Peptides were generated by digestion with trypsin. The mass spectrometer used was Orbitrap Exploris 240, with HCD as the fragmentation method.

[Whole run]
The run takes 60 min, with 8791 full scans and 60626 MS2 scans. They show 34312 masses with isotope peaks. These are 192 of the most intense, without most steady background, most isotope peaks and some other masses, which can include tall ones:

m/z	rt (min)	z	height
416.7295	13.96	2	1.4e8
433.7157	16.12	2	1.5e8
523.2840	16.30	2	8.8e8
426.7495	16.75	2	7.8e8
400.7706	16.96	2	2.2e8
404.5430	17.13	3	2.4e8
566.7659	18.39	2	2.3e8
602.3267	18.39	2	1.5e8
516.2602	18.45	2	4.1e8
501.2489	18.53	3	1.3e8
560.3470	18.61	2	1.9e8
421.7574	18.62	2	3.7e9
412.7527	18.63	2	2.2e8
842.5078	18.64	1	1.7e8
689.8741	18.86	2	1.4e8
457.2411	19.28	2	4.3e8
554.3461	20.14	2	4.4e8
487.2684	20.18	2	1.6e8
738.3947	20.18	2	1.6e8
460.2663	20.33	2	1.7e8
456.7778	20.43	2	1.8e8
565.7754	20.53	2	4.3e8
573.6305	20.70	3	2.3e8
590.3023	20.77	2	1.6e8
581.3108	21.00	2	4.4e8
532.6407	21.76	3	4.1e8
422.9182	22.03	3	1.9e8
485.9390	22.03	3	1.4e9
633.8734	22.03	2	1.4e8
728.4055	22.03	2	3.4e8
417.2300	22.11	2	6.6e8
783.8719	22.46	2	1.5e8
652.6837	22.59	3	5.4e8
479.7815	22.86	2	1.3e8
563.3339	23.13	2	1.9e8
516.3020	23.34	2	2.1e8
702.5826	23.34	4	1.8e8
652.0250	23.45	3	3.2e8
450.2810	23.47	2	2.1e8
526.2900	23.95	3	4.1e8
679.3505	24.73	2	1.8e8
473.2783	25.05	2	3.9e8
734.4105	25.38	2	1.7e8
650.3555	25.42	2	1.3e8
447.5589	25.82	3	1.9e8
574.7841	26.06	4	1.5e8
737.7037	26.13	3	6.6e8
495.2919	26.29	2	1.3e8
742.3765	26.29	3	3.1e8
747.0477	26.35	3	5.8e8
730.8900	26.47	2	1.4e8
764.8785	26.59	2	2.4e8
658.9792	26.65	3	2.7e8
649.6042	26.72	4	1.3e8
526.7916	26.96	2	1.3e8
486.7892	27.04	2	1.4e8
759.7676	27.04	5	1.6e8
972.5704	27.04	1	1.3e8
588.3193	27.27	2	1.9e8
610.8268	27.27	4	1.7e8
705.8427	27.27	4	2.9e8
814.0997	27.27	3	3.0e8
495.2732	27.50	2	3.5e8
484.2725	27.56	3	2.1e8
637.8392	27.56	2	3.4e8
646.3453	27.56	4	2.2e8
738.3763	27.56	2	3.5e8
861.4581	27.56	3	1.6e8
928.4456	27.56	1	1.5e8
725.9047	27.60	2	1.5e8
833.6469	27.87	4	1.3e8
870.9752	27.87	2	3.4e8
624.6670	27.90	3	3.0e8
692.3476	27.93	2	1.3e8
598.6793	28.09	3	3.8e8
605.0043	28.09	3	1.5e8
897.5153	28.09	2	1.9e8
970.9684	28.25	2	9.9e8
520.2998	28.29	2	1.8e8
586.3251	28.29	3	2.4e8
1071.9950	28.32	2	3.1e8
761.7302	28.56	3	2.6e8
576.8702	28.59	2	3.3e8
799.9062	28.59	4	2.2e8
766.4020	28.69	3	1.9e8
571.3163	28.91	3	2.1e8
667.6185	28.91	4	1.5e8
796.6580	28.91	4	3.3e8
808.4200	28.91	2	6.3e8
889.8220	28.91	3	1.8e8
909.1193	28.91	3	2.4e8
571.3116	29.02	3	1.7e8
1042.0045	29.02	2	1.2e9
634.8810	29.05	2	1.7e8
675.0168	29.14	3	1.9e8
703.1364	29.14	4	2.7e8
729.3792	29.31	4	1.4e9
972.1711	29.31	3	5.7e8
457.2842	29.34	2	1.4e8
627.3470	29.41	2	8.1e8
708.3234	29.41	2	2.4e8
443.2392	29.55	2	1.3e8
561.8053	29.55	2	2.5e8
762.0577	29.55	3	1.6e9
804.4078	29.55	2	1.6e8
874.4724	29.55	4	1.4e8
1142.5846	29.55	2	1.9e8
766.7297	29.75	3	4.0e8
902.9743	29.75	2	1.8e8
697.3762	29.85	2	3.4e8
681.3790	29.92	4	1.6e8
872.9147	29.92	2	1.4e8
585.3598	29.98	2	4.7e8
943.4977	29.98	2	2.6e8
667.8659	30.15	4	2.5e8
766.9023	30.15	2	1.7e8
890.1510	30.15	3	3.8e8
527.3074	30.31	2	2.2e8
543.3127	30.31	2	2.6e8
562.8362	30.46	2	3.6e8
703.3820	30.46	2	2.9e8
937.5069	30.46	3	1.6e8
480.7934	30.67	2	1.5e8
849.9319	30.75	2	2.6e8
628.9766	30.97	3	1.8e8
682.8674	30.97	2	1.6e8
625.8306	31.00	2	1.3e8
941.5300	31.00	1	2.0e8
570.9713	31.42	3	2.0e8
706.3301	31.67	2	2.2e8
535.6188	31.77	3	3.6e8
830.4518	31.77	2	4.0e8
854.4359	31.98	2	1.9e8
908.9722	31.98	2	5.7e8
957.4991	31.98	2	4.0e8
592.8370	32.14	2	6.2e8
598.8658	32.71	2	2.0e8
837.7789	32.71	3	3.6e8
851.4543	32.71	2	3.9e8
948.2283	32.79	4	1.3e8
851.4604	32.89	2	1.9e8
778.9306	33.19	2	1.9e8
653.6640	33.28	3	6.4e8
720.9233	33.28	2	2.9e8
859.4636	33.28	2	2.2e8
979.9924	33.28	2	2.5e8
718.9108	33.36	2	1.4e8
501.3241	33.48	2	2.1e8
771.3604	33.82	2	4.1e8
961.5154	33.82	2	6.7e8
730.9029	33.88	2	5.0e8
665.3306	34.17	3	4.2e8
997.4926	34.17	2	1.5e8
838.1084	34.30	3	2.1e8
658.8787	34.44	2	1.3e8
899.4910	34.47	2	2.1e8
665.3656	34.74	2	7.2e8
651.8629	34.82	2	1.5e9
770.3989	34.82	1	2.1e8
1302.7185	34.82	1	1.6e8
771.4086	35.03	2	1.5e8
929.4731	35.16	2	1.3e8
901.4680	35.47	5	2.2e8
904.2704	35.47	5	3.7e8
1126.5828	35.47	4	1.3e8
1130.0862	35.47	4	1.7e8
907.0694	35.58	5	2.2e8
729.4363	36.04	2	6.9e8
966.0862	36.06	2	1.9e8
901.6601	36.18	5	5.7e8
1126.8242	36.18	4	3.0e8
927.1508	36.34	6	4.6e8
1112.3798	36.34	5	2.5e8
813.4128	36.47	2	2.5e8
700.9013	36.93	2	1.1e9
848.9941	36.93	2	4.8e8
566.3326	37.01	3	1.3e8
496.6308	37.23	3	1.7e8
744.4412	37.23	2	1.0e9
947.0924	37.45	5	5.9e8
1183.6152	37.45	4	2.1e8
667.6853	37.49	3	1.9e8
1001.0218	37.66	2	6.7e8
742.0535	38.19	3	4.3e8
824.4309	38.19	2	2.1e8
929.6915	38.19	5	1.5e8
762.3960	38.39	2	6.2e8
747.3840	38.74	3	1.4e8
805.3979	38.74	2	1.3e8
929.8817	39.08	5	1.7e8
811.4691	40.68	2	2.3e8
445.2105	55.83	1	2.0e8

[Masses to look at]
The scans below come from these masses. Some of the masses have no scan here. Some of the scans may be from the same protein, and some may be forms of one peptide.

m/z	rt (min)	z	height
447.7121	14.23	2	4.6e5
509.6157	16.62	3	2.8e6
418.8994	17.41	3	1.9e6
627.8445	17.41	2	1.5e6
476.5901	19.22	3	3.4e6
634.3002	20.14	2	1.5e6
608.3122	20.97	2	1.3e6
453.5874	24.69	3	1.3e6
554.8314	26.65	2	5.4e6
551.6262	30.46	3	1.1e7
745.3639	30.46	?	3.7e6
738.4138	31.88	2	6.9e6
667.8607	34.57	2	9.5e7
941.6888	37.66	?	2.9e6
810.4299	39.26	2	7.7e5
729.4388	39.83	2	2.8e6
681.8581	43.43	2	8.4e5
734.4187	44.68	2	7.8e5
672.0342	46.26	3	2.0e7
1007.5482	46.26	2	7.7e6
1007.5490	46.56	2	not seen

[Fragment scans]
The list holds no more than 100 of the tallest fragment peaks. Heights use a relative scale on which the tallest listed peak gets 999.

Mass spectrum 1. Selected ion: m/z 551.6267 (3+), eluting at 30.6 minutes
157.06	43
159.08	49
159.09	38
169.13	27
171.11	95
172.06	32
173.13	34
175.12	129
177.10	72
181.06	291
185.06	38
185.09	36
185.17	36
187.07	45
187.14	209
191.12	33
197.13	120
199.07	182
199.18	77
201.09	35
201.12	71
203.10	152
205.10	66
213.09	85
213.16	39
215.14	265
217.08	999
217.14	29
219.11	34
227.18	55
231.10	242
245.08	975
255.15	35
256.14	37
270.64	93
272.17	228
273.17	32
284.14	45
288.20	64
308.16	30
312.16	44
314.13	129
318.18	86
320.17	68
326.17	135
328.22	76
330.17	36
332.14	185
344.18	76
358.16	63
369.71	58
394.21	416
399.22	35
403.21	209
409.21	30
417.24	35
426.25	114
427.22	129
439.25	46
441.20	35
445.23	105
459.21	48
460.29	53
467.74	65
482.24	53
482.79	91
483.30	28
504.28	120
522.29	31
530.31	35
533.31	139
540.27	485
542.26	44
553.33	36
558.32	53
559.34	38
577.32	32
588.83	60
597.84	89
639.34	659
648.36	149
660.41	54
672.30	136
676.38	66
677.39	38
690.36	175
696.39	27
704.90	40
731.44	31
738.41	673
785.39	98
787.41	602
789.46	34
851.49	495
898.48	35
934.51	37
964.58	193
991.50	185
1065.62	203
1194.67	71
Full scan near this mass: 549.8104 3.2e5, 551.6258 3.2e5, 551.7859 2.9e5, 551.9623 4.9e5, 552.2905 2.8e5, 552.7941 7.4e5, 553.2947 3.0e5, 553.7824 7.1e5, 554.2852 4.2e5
Ions assigned: y1 (175.12) | y2 (272.17) | y3 (403.21) | y4 (540.27) | y4^2 (270.64) | y5 (639.34) | y5^2 (320.17) | y6 (738.41) | y6^2 (369.71) | y7 (851.49) | y7^2 (426.25) | y8 (964.58) | y8^2 (482.79) | y9 (1065.62) | y9^2 (533.31) | y10 (1194.67) | y10^2 (597.84) | y11^2 (648.36) | y12^2 (704.90) | b2 (245.08) | b3 (358.16) | b4 (459.21) | y2-17 (255.15) | y10-18^2 (588.83) | y12-17^2 (696.39) | b4-18 (441.20) | a2 (217.08) | a3 (330.17) | internal-LV-28 (185.17) | internal-LT-28 (187.14) | internal-LT-18 (197.13) | internal-LL-28 (199.18) | internal-TE-28 (203.10) | internal-TE-18 (213.09) | internal-LV (213.16) | internal-LT (215.14) | internal-LL (227.18) | internal-TE (231.10) | internal-TET-18 (314.13) | internal-ELT-18 (326.17) | internal-TLL (328.22) | internal-TET (332.14) | internal-ELT (344.18) | internal-LTET (445.23)
Rank 1: DELTETLLVVHMPR (0.99)

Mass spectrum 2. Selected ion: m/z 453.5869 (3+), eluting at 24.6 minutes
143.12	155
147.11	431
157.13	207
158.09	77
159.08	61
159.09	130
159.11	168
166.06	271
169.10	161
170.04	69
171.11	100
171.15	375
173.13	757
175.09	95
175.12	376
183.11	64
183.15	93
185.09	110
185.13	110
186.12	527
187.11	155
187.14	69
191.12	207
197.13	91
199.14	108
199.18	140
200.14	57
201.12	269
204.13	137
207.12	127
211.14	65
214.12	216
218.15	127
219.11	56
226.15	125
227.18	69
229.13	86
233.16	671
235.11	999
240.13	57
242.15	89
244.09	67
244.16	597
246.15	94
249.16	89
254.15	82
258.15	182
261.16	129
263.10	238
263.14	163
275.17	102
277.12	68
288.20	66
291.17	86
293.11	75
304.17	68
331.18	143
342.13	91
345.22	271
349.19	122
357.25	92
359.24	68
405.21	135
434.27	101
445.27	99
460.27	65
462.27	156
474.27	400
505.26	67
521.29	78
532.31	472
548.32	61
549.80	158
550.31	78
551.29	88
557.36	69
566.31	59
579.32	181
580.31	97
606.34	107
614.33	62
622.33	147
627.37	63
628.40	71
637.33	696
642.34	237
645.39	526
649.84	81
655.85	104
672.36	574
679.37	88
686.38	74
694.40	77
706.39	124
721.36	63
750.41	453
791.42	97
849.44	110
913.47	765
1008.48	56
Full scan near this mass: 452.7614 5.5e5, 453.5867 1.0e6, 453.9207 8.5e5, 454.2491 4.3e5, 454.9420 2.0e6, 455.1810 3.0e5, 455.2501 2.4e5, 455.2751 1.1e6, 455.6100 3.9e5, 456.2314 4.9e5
Ions assigned: y1 (175.12) | y2 (246.15) | y3 (345.22) | y4 (474.27) | y5 (637.33) | y6 (750.41) | y7 (913.47) | y8^2 (521.29) | y9^2 (549.80) | y10^2 (606.34) | b2 (261.16) | y1-17 (158.09) | y2-17 (229.13) | a2 (233.16) | internal-GKY (349.19) | internal-LGKY (462.27)
Rank 1: FLGKYLYEVAR (0.99)

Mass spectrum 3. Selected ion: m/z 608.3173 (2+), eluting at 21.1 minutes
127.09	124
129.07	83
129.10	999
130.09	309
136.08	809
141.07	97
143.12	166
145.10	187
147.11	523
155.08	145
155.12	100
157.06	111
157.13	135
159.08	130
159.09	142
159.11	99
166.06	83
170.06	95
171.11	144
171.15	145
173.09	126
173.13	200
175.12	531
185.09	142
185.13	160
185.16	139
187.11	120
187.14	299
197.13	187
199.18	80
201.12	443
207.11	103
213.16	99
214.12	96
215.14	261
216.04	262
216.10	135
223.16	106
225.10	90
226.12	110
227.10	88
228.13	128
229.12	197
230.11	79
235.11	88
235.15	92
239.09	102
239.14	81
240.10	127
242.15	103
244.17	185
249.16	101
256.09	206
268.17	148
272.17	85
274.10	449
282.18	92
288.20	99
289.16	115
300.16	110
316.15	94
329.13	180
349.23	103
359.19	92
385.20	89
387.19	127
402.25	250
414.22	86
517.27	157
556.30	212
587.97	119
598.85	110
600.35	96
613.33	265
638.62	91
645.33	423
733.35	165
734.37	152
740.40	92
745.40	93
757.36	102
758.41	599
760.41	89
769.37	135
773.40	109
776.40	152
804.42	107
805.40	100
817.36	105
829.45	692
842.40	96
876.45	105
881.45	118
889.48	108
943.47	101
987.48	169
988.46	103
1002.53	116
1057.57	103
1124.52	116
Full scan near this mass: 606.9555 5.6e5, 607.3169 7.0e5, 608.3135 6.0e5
Ions assigned: y1 (175.12) | y2 (289.16) | y3 (402.25) | y4 (517.27) | y5 (645.33) | y6 (758.41) | y7 (829.45) | y9 (1057.57) | b2 (159.08) | b3 (274.10) | b4 (387.19) | y6-18 (740.40) | b2-18 (141.07) | b3-18 (256.09) | a4 (359.19) | internal-DLA (300.16) | internal-SDL (316.15)
Rank 1: ASDLALQDINR (0.99)

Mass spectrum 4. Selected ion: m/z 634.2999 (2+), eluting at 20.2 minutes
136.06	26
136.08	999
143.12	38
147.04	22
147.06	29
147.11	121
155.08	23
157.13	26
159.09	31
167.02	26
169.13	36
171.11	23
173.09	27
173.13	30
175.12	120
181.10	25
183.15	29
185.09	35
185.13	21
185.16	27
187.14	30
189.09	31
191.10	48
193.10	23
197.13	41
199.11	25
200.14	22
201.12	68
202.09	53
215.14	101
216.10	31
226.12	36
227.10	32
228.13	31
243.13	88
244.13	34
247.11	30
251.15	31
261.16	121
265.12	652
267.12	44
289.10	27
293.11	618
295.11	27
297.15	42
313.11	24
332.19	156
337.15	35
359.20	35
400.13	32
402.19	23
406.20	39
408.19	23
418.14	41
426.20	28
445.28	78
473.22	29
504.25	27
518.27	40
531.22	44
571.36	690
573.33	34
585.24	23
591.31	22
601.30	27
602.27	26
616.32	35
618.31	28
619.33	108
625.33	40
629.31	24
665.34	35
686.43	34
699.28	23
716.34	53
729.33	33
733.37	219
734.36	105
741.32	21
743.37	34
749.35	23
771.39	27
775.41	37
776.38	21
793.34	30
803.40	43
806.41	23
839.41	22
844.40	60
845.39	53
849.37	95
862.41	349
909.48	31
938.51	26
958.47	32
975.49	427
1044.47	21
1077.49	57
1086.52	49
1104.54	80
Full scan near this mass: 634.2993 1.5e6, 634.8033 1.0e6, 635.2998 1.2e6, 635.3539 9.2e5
Ions assigned: y1 (147.11) | y2 (261.16) | y3 (332.19) | y4 (445.28) | y5 (619.33) | y6 (733.37) | y7 (862.41) | y8 (975.49) | y9 (1104.54) | b2 (293.11) | b3 (406.20) | y2-17 (244.13) | y6-17 (716.34) | y7-18 (844.40) | y7-17 (845.39) | y8-17 (958.47) | y9-18 (1086.52) | a2 (265.12) | internal-LA-28 (157.13) | internal-LA (185.13) | internal-EI-28 (215.14) | internal-EI (243.13) | internal-NC[+71.0371] (289.10) | internal-ENC[+71.0371]-18 (400.13) | internal-ENC[+71.0371] (418.14) | internal-IENC[+71.0371] (531.22) | Y immonium (136.08)
Rank 1: YEIENC[+71.0371]LANK (0.99)

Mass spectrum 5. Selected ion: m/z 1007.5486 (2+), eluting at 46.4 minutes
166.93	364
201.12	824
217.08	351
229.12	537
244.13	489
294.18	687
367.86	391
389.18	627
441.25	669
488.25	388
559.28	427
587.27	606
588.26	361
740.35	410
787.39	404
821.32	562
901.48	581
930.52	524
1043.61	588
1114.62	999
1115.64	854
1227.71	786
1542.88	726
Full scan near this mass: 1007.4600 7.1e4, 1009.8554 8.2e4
Ions assigned: y2 (294.18) | y3 (441.25) | y7 (930.52) | y8 (1043.61) | y9 (1114.62) | y10 (1227.71) | y13 (1542.88) | b2 (229.12) | b5 (587.27) | b7 (787.39) | a2 (201.12) | a5 (559.28) | internal-DK (244.13)
Rank 1: DLDKDTVLALVNYIFFK (0.99)

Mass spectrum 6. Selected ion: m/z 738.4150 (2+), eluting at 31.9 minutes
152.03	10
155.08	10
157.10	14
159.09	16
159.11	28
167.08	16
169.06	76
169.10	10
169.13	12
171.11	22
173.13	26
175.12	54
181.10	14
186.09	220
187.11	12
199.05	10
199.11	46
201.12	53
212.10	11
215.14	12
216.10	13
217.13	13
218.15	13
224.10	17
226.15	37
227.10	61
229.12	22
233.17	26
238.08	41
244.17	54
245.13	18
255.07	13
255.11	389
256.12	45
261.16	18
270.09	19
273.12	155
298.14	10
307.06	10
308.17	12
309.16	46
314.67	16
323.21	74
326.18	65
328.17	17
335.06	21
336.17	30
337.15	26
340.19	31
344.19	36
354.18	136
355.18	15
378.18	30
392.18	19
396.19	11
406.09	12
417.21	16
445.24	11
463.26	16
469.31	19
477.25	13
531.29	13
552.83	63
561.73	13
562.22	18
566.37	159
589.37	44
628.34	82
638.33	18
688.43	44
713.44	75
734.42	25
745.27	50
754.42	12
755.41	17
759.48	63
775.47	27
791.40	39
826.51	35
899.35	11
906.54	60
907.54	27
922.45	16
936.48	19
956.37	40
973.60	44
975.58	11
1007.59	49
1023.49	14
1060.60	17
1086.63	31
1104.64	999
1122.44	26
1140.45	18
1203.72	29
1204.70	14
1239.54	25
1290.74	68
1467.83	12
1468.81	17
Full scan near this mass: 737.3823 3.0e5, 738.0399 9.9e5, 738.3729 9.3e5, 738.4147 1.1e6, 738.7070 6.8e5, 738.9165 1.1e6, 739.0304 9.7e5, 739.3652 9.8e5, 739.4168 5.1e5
Ions assigned: y1 (175.12) | y5 (589.37) | y6 (688.43) | y7 (759.48) | y8 (906.54) | y9 (1007.59) | y10 (1104.64) | y10^2 (552.83) | y11 (1203.72) | y12 (1290.74) | b2 (186.09) | b3 (273.12) | y10-18 (1086.63) | b2-17 (169.06) | b3-18 (255.11) | b4-18 (354.18) | a3 (245.13) | internal-SV-28 (159.11) | internal-SV-18 (169.10) | internal-AV (171.11) | internal-VT-28 (173.13) | internal-PT-18 (181.10) | internal-SV (187.11) | internal-PT (199.11) | internal-VT (201.12) | internal-QS (216.10) | internal-VPTF (445.24)
Rank 1: GQSVPTFAVTSLLR (0.99)

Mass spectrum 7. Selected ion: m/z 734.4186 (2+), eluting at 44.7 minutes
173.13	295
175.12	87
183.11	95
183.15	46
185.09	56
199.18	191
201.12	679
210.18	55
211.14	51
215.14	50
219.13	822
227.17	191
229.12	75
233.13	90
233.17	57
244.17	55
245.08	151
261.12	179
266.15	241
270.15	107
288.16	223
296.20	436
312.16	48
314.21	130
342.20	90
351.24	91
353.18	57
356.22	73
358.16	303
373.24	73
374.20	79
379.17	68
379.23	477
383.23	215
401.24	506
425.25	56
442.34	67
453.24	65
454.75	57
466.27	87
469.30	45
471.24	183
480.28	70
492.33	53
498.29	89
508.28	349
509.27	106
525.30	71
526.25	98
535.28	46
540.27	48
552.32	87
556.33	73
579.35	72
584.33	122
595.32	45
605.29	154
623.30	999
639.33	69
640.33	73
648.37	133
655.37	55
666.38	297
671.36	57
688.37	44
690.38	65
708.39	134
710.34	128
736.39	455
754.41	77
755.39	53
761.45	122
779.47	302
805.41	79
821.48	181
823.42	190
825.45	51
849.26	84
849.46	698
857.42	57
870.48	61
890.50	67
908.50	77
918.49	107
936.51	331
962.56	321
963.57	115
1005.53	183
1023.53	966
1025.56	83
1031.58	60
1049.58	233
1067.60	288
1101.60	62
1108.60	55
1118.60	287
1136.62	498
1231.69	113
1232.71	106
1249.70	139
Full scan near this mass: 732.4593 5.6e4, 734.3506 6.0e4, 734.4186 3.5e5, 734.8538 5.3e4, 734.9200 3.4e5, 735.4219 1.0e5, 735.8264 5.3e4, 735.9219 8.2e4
Ions assigned: y2 (219.13) | y10 (1067.60) | b2 (201.12) | b3 (314.21) | b4 (401.24) | b5 (498.29) | b7 (666.38) | b8 (779.47) | b9 (908.50) | b10 (1023.53) | b11 (1136.62) | b12 (1249.70) | y6-18 (671.36) | y10-18 (1049.58) | b2-18 (183.11) | b3-18 (296.20) | b4-18 (383.23) | b7-18 (648.37) | b8-18 (761.45) | b9-18 (890.50) | b10-18 (1005.53) | b11-18 (1118.60) | b12-18 (1231.69) | a2 (173.13) | a4 (373.24) | internal-SP (185.09) | internal-LL-28 (199.18) | internal-LL (227.17) | internal-DL (229.12) | internal-ED (245.08) | internal-PPA (266.15) | internal-SLS-18 (270.15) | internal-SLS (288.16) | internal-DLL (342.20) | internal-SPPA (353.18) | internal-IED (358.16) | internal-PPAI (379.23) | internal-IEDL (471.24) | internal-PPAIE (508.28) | internal-PAIED (526.25) | internal-PPAIED (623.30) | internal-PAIEDL (639.33)
Rank 1: LSLSPPAIEDLLLS (0.99)

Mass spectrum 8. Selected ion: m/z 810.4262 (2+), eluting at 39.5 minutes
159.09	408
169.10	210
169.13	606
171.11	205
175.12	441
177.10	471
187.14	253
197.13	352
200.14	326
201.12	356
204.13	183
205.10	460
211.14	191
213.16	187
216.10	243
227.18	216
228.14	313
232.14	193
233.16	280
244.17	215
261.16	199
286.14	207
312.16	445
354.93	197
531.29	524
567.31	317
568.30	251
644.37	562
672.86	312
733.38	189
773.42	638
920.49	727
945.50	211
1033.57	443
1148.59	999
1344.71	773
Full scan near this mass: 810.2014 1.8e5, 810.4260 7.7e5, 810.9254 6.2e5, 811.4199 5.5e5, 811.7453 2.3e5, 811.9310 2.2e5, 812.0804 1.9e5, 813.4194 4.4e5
Ions assigned: y1 (175.12) | y2 (232.14) | y5 (531.29) | y6 (644.37) | y7 (773.42) | y8 (920.49) | y9 (1033.57) | y10 (1148.59) | y12 (1344.71) | y12^2 (672.86) | b2 (205.10) | a2 (177.10) | internal-AP (169.10) | internal-PV-28 (169.13) | internal-IG (171.11) | internal-PV (197.13) | internal-LF-28 (233.16) | internal-LF (261.16) | internal-PVD (312.16)
Rank 1: GFAPVDLFEIGLEGR (0.99)

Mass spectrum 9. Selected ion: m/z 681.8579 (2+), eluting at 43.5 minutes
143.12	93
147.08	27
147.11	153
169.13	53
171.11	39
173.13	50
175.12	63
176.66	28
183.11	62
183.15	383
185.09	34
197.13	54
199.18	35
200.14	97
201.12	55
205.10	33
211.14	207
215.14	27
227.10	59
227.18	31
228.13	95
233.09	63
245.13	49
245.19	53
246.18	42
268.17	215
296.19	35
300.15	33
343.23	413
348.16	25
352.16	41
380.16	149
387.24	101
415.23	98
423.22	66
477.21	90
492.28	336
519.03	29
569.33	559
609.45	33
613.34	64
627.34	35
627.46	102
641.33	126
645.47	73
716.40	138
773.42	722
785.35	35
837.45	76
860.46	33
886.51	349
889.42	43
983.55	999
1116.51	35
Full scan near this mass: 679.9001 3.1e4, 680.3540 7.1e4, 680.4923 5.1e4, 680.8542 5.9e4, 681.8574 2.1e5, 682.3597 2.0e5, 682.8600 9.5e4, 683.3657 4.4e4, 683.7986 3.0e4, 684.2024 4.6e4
Ions assigned: y1 (147.11) | y2 (246.18) | y3 (343.23) | y5 (569.33) | y6 (716.40) | y7 (773.42) | y8 (886.51) | y9 (983.55) | y9^2 (492.28) | b2 (233.09) | b3 (380.16) | b4 (477.21) | a2 (205.10) | a3 (352.16) | internal-LG-28 (143.12) | internal-PV-28 (169.13) | internal-LG (171.11) | internal-PL-28 (183.15) | internal-PV (197.13) | internal-PL (211.14) | internal-PE (227.10) | internal-FP (245.13) | internal-PLG (268.17) | internal-FPLG (415.23) | internal-PEPV (423.22) | internal-PLGFPE (641.33)
Rank 1: [+27.9949]-GFFPLGFPEPVK (0.85) or anything else (0.15)

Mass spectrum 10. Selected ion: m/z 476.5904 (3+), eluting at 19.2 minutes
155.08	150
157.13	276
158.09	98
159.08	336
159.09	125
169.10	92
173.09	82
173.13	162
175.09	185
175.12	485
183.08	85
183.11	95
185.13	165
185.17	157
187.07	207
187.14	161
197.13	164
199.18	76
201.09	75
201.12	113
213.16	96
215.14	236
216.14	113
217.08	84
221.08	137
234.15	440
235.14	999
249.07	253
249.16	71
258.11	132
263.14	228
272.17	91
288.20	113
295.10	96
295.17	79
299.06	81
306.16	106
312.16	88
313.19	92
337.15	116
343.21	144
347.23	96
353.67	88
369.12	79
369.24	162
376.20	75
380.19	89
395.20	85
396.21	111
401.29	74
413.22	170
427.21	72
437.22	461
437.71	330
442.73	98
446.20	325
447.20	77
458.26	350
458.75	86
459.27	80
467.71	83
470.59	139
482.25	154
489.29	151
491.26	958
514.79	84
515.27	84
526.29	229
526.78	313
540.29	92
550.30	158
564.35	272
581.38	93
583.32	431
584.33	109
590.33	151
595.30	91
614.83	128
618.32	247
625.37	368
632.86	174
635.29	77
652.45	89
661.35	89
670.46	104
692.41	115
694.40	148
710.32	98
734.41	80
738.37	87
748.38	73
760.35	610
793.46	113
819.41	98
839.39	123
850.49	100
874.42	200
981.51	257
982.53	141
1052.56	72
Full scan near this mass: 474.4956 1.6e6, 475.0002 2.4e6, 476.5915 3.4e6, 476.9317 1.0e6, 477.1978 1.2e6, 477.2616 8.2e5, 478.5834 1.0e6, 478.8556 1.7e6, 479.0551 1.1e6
Ions assigned: y2 (234.15) | y3 (347.23) | y7^2 (442.73) | y8 (981.51) | y8^2 (491.26) | y9 (1052.56) | y9^2 (526.78) | y10^2 (583.32) | y11^2 (632.86) | b2 (263.14) | y2-18 (216.14) | y4-18 (458.26) | y8-18^2 (482.25) | a2 (235.14) | prec-18^3 (470.59) | internal-APH (306.16) | internal-PHRDE (635.29) | internal-PHRDEL (748.38)
Rank 1: YVLAPHRDELSK (0.99)

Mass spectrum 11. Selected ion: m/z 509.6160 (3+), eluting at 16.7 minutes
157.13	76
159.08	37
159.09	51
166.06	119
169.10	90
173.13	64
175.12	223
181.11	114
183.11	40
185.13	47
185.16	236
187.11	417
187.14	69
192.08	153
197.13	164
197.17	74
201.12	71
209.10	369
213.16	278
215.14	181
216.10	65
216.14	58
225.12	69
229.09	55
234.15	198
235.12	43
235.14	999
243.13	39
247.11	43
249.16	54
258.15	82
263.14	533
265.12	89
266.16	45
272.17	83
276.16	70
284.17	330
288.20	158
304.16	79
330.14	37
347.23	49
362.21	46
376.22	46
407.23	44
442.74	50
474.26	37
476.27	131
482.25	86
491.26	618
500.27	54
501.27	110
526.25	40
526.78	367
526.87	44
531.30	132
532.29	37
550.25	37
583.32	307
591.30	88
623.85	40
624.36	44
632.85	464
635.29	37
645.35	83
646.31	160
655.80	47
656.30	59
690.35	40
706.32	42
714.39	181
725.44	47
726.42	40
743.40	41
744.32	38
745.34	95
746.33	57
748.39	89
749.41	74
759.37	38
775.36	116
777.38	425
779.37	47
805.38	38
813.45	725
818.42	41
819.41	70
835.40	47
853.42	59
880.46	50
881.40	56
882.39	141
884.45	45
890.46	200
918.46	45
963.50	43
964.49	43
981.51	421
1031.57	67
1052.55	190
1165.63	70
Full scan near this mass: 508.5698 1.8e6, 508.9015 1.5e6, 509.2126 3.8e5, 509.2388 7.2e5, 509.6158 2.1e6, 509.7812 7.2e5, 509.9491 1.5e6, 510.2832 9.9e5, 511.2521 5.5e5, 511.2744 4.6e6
Relative to scan 10, the neutral mass is about 99.08 Da heavier. Recurring here: scan 10's y3, y7^2, y8, y8^2, y9, y9^2, y10^2 and y11^2. Shifted by that mass: that scan's b2 to 362.21 (b3 here).
Ions assigned: y2 (234.15) | y3 (347.23) | y4 (476.27) | y5 (591.30) | y7 (884.45) | y7^2 (442.74) | y8 (981.51) | y8^2 (491.26) | y9 (1052.55) | y9^2 (526.78) | y10 (1165.63) | y10^2 (583.32) | y11^2 (632.85) | y12^2 (714.39) | b2 (263.14) | b3 (362.21) | y2-18 (216.14) | y8-18 (963.50) | y8-17 (964.49) | y8-18^2 (482.25) | y11-18^2 (623.85) | a2 (235.14) | internal-YVL (376.22) | internal-PHRDE (635.29)
Rank 1: VYVLAPHRDELSK (0.99)

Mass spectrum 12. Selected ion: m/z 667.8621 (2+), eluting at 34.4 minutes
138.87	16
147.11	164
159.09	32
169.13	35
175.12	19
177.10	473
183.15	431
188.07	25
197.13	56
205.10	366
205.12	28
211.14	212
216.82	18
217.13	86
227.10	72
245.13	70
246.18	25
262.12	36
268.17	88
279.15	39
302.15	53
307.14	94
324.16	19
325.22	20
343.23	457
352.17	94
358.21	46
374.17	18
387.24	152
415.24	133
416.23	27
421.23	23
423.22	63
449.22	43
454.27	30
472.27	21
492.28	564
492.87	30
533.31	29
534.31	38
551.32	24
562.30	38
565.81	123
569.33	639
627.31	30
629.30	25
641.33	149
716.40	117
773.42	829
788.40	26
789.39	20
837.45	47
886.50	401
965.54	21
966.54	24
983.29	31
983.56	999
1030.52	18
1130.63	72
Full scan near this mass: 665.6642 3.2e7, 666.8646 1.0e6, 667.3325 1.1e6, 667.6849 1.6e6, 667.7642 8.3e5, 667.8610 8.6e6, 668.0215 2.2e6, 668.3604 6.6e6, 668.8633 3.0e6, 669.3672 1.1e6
Compared with scan 9, the neutral mass is about 27.99 Da lighter. The peaks in common include that scan's y2, y3, y5, y6, y7, y8, y9 and y9^2. Moved by the same mass: that scan's b2 to 205.10, b3 to 352.17, b4 to 449.22.
Ions assigned: y1 (147.11) | y2 (246.18) | y3 (343.23) | y5 (569.33) | y6 (716.40) | y7 (773.42) | y8 (886.50) | y9 (983.56) | y9^2 (492.28) | y10 (1130.63) | y10^2 (565.81) | b2 (205.10) | b3 (352.17) | b4 (449.22) | b5 (562.30) | y3-18 (325.22) | y4-18 (454.27) | y5-18 (551.32) | y9-18 (965.54) | y9-17 (966.54) | a2 (177.10) | internal-PV-28 (169.13) | internal-PL-28 (183.15) | internal-PV (197.13) | internal-PL (211.14) | internal-FP-28 (217.13) | internal-PE (227.10) | internal-FP (245.13) | internal-PLG (268.17) | internal-GFP (302.15) | internal-PEP (324.16) | internal-FPL (358.21) | internal-FPE (374.17) | internal-FPLG (415.24) | internal-PEPV (423.22) | internal-PLGFPE (641.33)
Rank 1: GFFPLGFPEPVK (0.99)

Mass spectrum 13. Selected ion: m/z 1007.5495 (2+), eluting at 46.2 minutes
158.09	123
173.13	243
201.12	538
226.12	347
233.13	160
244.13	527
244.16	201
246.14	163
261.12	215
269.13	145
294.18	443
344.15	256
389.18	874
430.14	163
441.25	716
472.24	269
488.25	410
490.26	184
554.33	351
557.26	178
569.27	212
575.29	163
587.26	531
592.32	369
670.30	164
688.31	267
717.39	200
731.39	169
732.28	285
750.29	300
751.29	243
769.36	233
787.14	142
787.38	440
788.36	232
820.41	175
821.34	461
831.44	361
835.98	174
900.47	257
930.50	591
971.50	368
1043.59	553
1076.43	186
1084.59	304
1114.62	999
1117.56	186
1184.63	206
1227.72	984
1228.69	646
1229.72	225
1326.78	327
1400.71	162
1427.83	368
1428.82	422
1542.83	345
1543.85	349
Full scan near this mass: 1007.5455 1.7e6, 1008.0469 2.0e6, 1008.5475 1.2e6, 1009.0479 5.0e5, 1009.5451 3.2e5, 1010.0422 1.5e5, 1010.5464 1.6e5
Same precursor as scan 5 and at about the same time. The peaks in common include that scan's b5, b7, y2, y3, y7, y8, y9 and y10.
Ions assigned: y2 (294.18) | y3 (441.25) | y4 (554.33) | y5 (717.39) | y6 (831.44) | y7 (930.50) | y8 (1043.59) | y9 (1114.62) | y10 (1227.72) | y11 (1326.78) | y12 (1427.83) | y14^2 (835.98) | b3 (344.15) | b4 (472.24) | b5 (587.26) | b6 (688.31) | b7 (787.38) | b8 (900.47) | b9 (971.50) | b10 (1084.59) | b6-18 (670.30) | b7-18 (769.36) | a2 (201.12) | internal-DK (244.13)
Rank 1: DLDKDTVLALVNYIFFK (0.99)

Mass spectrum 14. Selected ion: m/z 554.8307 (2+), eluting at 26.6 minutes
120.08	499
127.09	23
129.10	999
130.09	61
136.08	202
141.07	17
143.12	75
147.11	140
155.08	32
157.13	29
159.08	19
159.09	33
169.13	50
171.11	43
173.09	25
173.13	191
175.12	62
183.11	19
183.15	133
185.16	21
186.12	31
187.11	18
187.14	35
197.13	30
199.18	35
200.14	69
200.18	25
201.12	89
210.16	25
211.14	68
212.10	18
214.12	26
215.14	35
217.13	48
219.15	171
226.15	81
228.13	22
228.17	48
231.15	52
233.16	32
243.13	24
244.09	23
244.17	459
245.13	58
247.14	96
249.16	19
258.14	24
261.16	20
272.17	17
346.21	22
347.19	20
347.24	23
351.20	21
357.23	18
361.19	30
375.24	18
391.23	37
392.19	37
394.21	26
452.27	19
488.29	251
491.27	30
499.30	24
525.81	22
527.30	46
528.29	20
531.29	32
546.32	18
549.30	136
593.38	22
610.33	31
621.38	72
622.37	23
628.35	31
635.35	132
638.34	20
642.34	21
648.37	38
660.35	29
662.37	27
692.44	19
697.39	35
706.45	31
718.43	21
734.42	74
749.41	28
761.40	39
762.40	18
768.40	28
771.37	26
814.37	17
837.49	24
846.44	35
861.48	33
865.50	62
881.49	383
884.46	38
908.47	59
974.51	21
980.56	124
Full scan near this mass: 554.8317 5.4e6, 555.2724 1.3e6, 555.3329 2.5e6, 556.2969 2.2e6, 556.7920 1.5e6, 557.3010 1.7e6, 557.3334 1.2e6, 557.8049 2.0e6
Ions assigned: y1 (147.11) | y2 (244.17) | y3 (391.23) | y4 (488.29) | y5 (635.35) | y6 (734.42) | y7 (881.49) | y8 (980.56) | b2 (228.17) | b3 (375.24) | b5 (621.38) | b6 (718.43) | b7 (865.50) | y1-18 (129.10) | y1-17 (130.09) | y2-18 (226.15) | b2-18 (210.16) | b2-17 (211.14) | b3-18 (357.23) | b6-17^2 (351.20) | a2 (200.18) | a3 (347.24) | prec-17^2 (546.32) | internal-VFV (346.21) | internal-FVF (394.21) | internal-FVFP (491.27) | F immonium (120.08)
Rank 1: KVFVFPFPK (0.99)

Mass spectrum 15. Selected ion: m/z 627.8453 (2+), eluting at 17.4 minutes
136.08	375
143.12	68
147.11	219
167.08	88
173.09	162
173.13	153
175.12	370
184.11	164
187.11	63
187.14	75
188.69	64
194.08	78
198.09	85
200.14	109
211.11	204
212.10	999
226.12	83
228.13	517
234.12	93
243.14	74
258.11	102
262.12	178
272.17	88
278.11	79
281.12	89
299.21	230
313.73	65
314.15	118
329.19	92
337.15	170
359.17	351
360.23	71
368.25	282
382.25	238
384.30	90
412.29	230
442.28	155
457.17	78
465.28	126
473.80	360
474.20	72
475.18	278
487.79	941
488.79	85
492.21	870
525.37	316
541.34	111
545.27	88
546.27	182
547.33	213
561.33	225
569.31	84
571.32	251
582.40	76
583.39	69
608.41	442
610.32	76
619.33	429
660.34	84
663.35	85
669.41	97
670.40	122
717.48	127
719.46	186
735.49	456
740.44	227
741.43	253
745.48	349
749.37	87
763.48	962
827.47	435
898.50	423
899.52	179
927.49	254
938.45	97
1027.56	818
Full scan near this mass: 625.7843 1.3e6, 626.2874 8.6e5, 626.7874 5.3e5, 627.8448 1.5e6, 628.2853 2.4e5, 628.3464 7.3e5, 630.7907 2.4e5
Ions assigned: y2 (173.09) | y3 (329.19) | y4 (442.28) | y5 (541.34) | y6 (669.41) | y7 (740.44) | y8 (827.47) | y9 (898.50) | y10 (1027.56) | b2 (228.13) | y11-18^2 (569.31) | b2-17 (211.11) | a2 (200.14) | prec-17^2 (619.33)
Rank 1: VQEASAQVLRPG (0.99)

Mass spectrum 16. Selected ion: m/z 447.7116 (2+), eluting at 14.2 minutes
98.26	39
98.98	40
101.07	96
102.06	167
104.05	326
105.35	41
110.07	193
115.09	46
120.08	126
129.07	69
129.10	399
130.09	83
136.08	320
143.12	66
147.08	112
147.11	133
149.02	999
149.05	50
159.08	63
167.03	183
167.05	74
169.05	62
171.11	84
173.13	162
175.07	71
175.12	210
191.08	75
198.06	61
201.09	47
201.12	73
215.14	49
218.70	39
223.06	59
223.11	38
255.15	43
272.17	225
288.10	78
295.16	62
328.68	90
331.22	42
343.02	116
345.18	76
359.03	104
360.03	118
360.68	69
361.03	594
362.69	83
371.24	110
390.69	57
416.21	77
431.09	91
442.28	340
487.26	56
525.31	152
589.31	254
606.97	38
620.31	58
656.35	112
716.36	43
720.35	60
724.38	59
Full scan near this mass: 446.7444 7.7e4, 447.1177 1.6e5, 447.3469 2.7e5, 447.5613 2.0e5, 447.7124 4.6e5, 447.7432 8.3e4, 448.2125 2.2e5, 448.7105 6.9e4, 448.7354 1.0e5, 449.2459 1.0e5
Ions assigned: y1 (175.12) | y2 (272.17) | y3 (371.24) | y4 (442.28) | y5 (589.31) | y5^2 (295.16) | y6 (720.35) | y6^2 (360.68) | b2 (175.07) | y2-17 (255.15) | y6-64 (656.35) | y6-64^2 (328.68) | b3-18 (288.10) | a2 (147.08) | M immonium (104.05)
Rank 1: SSMM[+15.9949]AVPR (0.99)

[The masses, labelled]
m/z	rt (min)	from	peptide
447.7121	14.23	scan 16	SSMM[+15.9949]AVPR
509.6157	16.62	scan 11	VYVLAPHRDELSK
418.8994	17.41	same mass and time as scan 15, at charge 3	VQEASAQVLRPG
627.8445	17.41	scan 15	VQEASAQVLRPG
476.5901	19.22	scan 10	YVLAPHRDELSK
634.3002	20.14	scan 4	YEIENC[+71.0371]LANK
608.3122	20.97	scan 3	ASDLALQDINR
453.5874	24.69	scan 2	FLGKYLYEVAR
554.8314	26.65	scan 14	KVFVFPFPK
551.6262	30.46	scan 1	DELTETLLVVHMPR
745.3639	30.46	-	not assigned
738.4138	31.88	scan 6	GQSVPTFAVTSLLR
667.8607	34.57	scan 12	GFFPLGFPEPVK
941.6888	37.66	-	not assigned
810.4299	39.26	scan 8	GFAPVDLFEIGLEGR
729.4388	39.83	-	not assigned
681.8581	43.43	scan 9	[+27.9949]-GFFPLGFPEPVK
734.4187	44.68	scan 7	LSLSPPAIEDLLLS
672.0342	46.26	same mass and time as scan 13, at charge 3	DLDKDTVLALVNYIFFK
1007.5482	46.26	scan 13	DLDKDTVLALVNYIFFK
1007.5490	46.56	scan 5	DLDKDTVLALVNYIFFK